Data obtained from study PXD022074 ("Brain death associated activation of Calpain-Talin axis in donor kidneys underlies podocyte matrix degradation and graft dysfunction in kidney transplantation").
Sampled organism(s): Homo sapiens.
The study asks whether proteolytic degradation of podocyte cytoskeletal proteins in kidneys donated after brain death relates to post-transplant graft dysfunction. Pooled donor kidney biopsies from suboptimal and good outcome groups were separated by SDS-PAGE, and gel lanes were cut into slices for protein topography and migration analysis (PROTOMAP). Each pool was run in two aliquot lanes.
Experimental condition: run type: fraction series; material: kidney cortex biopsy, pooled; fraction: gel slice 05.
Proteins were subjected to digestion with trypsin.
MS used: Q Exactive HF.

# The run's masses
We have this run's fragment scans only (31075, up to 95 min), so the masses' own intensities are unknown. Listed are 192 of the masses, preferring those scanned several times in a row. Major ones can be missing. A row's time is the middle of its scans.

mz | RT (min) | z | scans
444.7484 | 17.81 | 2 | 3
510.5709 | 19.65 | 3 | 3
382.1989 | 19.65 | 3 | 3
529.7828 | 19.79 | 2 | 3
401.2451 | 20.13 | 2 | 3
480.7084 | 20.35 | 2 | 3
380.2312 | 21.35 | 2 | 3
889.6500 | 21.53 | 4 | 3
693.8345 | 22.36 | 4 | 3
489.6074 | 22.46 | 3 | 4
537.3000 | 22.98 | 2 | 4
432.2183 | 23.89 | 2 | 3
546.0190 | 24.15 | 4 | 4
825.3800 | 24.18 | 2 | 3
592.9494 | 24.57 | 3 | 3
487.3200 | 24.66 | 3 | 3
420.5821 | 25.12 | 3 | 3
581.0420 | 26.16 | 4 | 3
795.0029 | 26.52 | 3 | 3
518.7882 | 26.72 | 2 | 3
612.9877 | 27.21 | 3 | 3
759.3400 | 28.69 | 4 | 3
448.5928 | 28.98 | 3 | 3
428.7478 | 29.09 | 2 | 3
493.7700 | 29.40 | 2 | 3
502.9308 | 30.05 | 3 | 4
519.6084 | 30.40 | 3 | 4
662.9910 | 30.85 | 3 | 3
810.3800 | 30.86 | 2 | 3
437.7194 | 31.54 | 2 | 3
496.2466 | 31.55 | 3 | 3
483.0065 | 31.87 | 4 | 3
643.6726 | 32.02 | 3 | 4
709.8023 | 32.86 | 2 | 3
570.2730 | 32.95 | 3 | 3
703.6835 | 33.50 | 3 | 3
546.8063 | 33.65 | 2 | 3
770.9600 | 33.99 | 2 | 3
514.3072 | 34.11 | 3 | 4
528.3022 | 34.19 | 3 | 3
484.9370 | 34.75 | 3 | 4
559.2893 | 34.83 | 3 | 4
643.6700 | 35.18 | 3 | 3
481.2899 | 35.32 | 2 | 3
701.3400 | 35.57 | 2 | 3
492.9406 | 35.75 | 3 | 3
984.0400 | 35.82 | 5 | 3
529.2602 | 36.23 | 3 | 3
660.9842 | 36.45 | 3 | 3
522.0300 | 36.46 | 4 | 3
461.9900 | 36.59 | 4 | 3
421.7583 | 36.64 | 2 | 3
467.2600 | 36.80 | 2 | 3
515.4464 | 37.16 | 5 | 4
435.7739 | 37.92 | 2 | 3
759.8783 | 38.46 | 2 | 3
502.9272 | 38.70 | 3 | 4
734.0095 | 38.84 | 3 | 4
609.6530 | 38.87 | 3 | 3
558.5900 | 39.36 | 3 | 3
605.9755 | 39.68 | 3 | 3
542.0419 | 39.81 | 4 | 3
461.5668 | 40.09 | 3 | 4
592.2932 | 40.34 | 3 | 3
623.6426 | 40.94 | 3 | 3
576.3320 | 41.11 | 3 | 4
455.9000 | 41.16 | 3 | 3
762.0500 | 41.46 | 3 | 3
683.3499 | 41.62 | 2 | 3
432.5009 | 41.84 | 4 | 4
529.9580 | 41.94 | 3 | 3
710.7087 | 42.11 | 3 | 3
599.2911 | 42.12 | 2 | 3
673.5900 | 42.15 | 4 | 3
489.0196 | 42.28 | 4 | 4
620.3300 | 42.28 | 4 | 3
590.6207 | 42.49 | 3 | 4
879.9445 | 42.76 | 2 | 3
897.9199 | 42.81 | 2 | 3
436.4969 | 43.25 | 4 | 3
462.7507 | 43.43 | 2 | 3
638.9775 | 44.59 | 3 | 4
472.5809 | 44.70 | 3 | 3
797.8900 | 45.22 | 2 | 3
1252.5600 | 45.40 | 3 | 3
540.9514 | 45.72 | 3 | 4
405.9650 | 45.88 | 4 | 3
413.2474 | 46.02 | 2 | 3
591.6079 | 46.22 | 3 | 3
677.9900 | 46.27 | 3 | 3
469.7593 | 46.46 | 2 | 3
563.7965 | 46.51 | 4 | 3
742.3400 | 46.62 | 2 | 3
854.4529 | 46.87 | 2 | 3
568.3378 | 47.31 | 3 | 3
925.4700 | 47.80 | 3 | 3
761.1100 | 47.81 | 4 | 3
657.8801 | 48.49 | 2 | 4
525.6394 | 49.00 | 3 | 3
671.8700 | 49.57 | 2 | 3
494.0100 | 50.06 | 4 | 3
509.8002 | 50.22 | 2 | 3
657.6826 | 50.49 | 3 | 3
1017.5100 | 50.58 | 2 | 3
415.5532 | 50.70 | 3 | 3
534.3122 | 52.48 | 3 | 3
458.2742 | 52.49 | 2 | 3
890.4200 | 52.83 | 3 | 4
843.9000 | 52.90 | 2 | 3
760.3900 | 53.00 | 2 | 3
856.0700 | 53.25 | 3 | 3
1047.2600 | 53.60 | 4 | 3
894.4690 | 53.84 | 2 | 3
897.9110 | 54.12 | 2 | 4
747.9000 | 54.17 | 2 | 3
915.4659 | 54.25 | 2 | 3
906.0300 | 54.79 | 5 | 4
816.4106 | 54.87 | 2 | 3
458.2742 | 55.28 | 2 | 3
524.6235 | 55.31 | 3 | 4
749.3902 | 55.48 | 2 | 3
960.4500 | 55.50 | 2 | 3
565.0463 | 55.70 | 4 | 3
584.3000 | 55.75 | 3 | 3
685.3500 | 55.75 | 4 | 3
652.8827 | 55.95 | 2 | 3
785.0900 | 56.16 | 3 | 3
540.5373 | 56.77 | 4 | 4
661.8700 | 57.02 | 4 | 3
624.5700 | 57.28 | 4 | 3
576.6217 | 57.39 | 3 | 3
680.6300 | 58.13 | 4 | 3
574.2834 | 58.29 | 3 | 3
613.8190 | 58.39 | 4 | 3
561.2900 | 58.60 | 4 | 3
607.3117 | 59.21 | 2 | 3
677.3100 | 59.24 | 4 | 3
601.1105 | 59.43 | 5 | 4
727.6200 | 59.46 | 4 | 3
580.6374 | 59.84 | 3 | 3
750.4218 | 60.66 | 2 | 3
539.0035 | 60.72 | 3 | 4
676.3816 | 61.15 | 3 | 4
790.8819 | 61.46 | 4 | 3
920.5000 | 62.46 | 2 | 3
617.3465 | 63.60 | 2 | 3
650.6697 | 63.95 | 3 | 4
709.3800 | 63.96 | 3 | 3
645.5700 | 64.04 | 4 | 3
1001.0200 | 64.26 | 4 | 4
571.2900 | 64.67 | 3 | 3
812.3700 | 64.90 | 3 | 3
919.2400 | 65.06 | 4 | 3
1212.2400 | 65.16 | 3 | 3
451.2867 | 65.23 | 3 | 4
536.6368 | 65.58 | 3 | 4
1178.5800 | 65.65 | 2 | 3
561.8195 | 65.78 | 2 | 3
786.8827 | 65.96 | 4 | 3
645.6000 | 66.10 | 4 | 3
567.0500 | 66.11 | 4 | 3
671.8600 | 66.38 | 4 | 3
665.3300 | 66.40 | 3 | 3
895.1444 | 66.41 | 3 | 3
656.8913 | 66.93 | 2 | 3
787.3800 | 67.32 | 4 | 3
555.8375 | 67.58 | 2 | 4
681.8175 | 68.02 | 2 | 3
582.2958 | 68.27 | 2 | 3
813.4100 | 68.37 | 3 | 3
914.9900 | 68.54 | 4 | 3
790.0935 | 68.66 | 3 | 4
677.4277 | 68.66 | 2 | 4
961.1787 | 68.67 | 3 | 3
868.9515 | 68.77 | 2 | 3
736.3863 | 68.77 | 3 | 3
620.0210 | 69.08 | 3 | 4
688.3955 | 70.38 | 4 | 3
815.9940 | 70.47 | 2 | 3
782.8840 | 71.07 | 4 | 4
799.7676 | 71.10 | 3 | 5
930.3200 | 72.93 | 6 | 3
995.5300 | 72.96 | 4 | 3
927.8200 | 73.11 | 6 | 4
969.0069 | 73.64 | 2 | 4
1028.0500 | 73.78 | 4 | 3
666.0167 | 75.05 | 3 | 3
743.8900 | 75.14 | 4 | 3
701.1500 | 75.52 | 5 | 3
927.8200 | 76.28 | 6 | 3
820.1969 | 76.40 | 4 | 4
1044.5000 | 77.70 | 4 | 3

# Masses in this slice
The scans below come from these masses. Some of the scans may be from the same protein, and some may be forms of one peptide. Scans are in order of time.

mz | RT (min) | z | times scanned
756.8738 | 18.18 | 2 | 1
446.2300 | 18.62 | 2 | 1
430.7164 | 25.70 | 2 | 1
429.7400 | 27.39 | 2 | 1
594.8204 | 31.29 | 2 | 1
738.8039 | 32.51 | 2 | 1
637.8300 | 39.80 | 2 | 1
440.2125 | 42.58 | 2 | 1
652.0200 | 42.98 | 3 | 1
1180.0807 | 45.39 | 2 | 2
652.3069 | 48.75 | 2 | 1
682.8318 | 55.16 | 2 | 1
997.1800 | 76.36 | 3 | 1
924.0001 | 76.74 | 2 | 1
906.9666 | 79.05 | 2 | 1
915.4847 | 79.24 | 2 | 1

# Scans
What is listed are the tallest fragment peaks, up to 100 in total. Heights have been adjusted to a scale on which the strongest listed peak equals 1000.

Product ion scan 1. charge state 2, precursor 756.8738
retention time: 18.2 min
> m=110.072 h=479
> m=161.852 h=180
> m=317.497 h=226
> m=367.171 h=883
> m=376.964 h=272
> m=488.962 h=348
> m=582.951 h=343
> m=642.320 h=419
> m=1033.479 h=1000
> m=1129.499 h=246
Identified fragments: {"y9": 1033.479, "y11^2 +HI": 642.320, "b3 +TQH": 367.171, "imm(H)": 110.072}
Ranked matches:
* TQHIGNQEENKSK (confidence 90%)

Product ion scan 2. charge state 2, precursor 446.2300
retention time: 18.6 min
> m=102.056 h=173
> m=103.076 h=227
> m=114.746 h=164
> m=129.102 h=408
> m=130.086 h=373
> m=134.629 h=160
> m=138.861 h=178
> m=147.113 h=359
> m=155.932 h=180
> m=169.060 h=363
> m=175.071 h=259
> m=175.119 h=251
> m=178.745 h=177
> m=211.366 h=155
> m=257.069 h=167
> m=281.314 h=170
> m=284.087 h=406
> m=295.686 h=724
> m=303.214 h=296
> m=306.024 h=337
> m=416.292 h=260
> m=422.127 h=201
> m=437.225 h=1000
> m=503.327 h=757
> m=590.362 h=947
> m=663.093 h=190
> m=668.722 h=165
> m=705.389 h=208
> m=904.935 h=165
Identified fragments: {"y1 +K": 147.113, "y2 +R": 303.214, "y3 +I": 416.292, "y4 +S": 503.327, "y5 +S": 590.362, "y5^2": 295.686, "y6 +D": 705.389, "y1-18": 129.102, "y1-17": 130.086, "b2-18": 169.060, "b3-18": 284.087, "a1": 102.056, "precursor-18^2": 437.225, "internal SS": 175.071}
Ranked matches:
* EGDSSIRK (confidence 99%)

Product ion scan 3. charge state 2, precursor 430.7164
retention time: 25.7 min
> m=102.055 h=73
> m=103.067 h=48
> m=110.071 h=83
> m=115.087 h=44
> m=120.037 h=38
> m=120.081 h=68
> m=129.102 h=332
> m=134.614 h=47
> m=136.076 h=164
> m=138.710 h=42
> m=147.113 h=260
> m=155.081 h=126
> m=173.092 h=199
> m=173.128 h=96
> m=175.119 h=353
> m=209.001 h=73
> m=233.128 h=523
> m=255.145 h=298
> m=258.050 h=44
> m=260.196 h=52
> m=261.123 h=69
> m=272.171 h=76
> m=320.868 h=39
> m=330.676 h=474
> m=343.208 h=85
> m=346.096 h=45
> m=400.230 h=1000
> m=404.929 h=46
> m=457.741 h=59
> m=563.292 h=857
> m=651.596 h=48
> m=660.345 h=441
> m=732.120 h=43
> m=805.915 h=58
Identified fragments: {"y1 +R": 175.119, "y2 +P": 272.171, "y3 +A": 343.208, "y4 +G": 400.230, "y5 +Y": 563.292, "y6 +P": 660.345, "y6^2": 330.676, "y2-17": 255.145, "a1": 102.055, "a2": 173.092, "internal PY-28": 233.128, "internal PY": 261.123, "imm(Y)": 136.076}
Ranked matches:
* EAPYGAPR (confidence 99%)

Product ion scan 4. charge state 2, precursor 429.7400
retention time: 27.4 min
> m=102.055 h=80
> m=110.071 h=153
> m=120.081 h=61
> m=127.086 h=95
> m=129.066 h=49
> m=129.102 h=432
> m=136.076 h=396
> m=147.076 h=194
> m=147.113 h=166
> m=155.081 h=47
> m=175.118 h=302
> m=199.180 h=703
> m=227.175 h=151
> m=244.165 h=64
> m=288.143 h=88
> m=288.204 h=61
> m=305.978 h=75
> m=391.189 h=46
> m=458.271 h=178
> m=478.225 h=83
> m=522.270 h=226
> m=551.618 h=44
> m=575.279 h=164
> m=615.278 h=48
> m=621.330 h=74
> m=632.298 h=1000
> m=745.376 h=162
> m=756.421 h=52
Identified fragments: {"y1 +R": 175.118, "y3 +SE": 391.189, "y4 +S": 478.225, "y5 +P": 575.279, "y5^2": 288.143, "y6 +G": 632.298, "y7 +L": 745.376, "b2 +LL": 227.175, "y6-17": 615.278, "a2": 199.180, "internal GP-28": 127.086, "internal GP": 155.081, "imm(E)": 102.055}
Ranked matches:
* LLGPSSER (confidence 99%)

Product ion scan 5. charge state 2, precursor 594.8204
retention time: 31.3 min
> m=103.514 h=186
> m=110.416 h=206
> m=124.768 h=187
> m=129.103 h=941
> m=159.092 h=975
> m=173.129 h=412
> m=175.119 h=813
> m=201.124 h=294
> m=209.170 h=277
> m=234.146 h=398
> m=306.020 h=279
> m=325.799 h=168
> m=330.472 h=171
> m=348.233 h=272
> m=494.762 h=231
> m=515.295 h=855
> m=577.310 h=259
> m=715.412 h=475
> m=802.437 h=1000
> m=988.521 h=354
Identified fragments: {"y1 +R": 175.119, "y4 +PKD": 515.295, "y6 +TV": 715.412, "y7 +S": 802.437, "y8 +W": 988.521, "y8^2": 494.762, "b2 +VT": 201.124, "a2": 173.129, "imm(W)": 159.092}
Ranked matches:
* VTWSTVPKDR (confidence 99%)

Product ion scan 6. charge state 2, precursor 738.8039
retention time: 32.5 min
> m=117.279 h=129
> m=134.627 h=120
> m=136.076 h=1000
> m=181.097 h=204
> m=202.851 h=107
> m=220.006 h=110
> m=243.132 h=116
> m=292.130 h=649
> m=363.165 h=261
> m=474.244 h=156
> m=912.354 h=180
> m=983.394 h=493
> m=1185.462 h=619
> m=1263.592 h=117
Identified fragments: {"y4": 474.244, "y7 +C(cam)YD": 912.354, "y8 +A": 983.394, "y10 +AM": 1185.462, "b2 +YQ": 292.130, "b3 +A": 363.165, "imm(Y)": 136.076}
Ranked matches:
* YQAMAC(cam)YDQNGR (confidence 90%)

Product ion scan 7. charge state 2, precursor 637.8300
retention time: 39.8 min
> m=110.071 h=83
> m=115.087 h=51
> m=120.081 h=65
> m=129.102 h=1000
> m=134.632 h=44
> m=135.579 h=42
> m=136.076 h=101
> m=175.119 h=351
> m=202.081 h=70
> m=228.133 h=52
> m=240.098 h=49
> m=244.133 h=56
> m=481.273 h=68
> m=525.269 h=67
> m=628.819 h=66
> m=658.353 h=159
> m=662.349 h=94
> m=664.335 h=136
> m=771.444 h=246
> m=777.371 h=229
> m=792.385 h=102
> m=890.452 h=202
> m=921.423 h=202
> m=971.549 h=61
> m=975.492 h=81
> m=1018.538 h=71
Identified fragments: nothing assigned
Ranked matches: no reliable match

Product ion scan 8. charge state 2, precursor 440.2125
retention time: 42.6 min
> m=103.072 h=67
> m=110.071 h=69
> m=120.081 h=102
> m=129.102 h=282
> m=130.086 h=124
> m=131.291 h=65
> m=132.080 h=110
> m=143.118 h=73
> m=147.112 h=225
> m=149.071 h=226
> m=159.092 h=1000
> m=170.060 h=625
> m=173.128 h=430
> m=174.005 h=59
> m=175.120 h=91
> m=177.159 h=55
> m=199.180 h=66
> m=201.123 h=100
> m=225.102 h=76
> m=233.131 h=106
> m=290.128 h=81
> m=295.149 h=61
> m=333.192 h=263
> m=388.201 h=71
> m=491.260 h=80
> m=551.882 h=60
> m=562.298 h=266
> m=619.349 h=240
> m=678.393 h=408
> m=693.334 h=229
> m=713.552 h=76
Identified fragments: {"y1 +K": 147.112, "y2 +W": 333.192, "y4 +SA": 491.260, "y5 +A": 562.298, "y6 +M": 693.334, "y1-18": 129.102, "y1-17": 130.086, "a2": 290.128, "imm(W)": 159.092}
Ranked matches:
* WMASAWK (confidence 99%)

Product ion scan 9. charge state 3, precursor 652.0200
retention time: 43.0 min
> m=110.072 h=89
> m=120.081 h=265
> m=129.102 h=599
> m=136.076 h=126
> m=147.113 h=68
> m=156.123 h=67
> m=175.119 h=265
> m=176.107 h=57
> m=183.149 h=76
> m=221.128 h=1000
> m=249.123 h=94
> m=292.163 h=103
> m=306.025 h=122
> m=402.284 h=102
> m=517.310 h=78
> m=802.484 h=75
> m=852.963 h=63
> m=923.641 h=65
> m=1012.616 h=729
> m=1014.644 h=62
Identified fragments: {"y1 +R": 175.119, "y3 +VK": 402.284, "y4 +D": 517.310, "y7 +ATI": 802.484, "y9 +PI": 1012.616, "y15^2": 852.963, "b2 +TF": 249.123, "a2": 221.128, "imm(F)": 120.081, "imm(Y)": 136.076}
Ranked matches:
* TFNATDYKPIATIDVKR with an M+1 precursor (confidence 90%)

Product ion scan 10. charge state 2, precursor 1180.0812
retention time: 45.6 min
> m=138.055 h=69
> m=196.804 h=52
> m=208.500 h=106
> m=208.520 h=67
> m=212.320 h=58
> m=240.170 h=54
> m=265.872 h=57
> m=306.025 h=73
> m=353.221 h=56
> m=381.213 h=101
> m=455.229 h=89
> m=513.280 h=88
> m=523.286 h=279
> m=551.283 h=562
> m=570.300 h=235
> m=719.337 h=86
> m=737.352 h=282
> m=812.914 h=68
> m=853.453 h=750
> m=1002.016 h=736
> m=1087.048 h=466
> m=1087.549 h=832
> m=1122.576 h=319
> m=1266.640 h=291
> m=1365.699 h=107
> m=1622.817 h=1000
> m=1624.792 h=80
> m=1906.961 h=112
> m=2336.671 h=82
Identified fragments: {"y5": 513.280, "y6 +G": 570.300, "y9 +P(ox)GI": 853.453, "y12 +P(ox)GV": 1122.576, "y14 +GS": 1266.640, "y15 +V": 1365.699, "y18 +P(ox)GS": 1622.817, "y22^2": 1002.016, "y24^2 +P(ox)G": 1087.048, "b8": 737.352, "b8-18": 719.337, "internal PP(ox)GL": 381.213, "internal P(ox)GPP(ox)GL": 551.283, "y24^2 isotope": 1087.549}
Ranked matches:
* GEP(ox)GPP(ox)GLP(ox)GSVGSP(ox)GVP(ox)GIGPP(ox)GAR (confidence 35%)

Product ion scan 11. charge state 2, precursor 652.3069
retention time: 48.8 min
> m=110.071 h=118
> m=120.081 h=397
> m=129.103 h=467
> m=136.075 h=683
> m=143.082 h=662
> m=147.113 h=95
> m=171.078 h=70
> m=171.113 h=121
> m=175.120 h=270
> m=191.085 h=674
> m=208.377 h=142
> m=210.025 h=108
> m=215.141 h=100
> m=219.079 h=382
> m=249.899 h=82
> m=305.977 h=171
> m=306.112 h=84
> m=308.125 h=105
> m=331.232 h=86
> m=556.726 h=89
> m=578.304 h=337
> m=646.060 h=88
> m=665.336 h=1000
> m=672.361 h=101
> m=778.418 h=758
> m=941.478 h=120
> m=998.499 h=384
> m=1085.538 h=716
Identified fragments: {"y1 +R": 175.120, "y5": 578.304, "y6 +S": 665.336, "y7 +L": 778.418, "y8 +Y": 941.478, "y9 +G": 998.499, "y10 +S": 1085.538, "b2 +SM": 219.079, "b3 +S": 306.112, "a2": 191.085, "internal SGY": 308.125, "imm(F)": 120.081, "imm(Y)": 136.075}
Ranked matches:
* SMSGYLSGFQAR (confidence 99%)

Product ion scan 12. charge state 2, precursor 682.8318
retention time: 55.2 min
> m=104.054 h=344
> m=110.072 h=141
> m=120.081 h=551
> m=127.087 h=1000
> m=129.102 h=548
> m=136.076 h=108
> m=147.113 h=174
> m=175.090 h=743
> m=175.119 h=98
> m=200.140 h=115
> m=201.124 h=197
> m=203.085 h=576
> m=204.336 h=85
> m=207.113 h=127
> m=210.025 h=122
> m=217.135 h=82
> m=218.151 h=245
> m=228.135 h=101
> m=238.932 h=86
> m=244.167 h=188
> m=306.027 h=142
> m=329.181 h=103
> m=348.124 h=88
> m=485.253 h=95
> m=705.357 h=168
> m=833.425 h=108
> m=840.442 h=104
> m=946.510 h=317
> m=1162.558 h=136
Identified fragments: {"y1 +K": 147.113, "y2 +A": 218.151, "y6": 705.357, "y7 +Q": 833.425, "y8 +L": 946.510, "y10 +TD": 1162.558, "b2 +AM": 203.085, "y1-18": 129.102, "y2-18": 200.140, "y2-17": 201.124, "y3-18": 329.181, "a2": 175.090, "internal MTD": 348.124, "imm(M)": 104.054}
Ranked matches:
* AMTDLQNMLEAK (confidence 99%)

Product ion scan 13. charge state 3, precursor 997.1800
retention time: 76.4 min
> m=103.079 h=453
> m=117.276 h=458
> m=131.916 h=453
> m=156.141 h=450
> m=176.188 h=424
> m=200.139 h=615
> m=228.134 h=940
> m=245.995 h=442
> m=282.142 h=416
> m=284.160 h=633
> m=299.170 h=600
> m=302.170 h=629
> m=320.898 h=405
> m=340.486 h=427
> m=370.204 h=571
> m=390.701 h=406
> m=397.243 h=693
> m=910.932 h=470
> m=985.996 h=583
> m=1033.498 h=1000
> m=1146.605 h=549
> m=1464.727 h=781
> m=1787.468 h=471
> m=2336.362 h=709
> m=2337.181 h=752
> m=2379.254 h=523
Identified fragments: {"y8": 1033.498, "y9 +L": 1146.605, "y16^2": 985.996, "b2 +NL": 228.134, "b3 +A": 299.170, "b4 +A": 370.204, "b3-17": 282.142, "a2": 200.139}
Ranked matches:
* NLAALYSIGDTFTVFQTLDKC(cam)NDIIR with an M+1 precursor (confidence 60%)

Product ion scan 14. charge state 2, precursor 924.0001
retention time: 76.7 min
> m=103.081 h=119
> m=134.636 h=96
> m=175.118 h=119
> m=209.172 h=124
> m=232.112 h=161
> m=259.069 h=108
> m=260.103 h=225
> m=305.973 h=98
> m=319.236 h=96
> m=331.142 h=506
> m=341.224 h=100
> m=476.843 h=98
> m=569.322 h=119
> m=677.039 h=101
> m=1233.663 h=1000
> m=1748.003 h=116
Identified fragments: {"y1 +R": 175.118, "y10": 1233.663, "b2 +C(cam)V": 260.103, "b3 +A": 331.142, "a2": 232.112}
Ranked matches:
* C(cam)VAVALPFQLTPFLDR (confidence 90%)

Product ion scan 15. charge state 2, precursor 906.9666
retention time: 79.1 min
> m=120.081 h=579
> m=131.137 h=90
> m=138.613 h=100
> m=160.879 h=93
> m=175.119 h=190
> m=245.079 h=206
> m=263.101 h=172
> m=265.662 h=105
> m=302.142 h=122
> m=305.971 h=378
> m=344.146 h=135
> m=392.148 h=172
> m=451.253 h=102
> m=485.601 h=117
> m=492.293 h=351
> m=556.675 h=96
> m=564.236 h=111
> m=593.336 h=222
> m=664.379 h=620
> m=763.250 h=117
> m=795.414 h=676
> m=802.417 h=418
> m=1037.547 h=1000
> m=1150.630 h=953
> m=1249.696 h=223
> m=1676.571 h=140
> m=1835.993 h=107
Identified fragments: {"y1 +R": 175.119, "y4 +GFL": 492.293, "y5 +T": 593.336, "y6 +A": 664.379, "y7 +M": 795.414, "y9 +EL": 1037.547, "y10 +L": 1150.630, "y11 +V": 1249.696, "b5": 564.236, "internal DE": 245.079, "internal FD": 263.101, "internal DEV": 344.146, "internal FDE": 392.148, "imm(F)": 120.081}
Ranked matches:
* ATFDEVLELMATGFLR (confidence 99%)

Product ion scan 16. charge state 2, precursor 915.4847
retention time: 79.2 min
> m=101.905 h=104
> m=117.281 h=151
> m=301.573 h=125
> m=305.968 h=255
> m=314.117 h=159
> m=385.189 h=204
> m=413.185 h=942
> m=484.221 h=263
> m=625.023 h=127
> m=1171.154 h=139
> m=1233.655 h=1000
Identified fragments: {"y10": 1233.655, "b3 +C(pyrocam)VA": 314.117, "b4 +V": 413.185, "b5 +A": 484.221, "a4": 385.189}
Ranked matches:
* C(pyrocam)VAVALPFQLTPFLDR (confidence 40%)

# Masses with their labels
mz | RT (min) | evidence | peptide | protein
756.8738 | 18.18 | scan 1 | TQHIGNQEENKSK | PTPRC
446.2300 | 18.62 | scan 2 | EGDSSIRK | THSD7A
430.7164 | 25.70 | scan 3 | EAPYGAPR | LTBP4
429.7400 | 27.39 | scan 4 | LLGPSSER | ITSN2
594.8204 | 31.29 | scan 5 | VTWSTVPKDR | CHL1
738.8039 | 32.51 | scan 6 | YQAMAC(cam)YDQNGR | THSD7A
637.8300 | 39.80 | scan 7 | no label | -
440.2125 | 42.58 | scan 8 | WMASAWK | THSD7A
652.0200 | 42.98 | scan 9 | TFNATDYKPIATIDVKR with an M+1 precursor | DCAF1
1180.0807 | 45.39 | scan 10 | GEP(ox)GPP(ox)GLP(ox)GSVGSP(ox)GVP(ox)GIGPP(ox)GAR (only a guess) | COL4A1, if the peptide is right
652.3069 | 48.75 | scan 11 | SMSGYLSGFQAR | ITSN2
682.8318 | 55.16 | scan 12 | AMTDLQNMLEAK | GOLGA3
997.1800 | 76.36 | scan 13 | NLAALYSIGDTFTVFQTLDKC(cam)NDIIR with an M+1 precursor (uncertain) | HEATR5B, if the peptide is right
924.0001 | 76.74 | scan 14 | C(cam)VAVALPFQLTPFLDR | HEATR5B
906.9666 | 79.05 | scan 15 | ATFDEVLELMATGFLR | HEATR5B
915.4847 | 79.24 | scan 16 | C(pyrocam)VAVALPFQLTPFLDR (only a guess) | HEATR5B, if the peptide is right

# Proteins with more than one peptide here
- Scans 2, 6 and 8: 3 peptides of Thrombospondin type-1 domain-containing protein 7A (THSD7A, Q9UPZ6). These scans cover residues 789-796, 1000-1011 and 1479-1485 of its 1657 residues.
- Scans 4 and 11: 2 peptides of Intersectin-2 (ITSN2, Q9NZM3). These scans cover residues 258-269 and 1114-1121 of its 1697 residues.
- Scans 14 and 15: 2 peptides of HEAT repeat-containing protein 5B (HEATR5B, Q9P2D3). These scans cover residues 265-280 and 471-486 of its 2071 residues. Scans 13 and 16 may belong here too.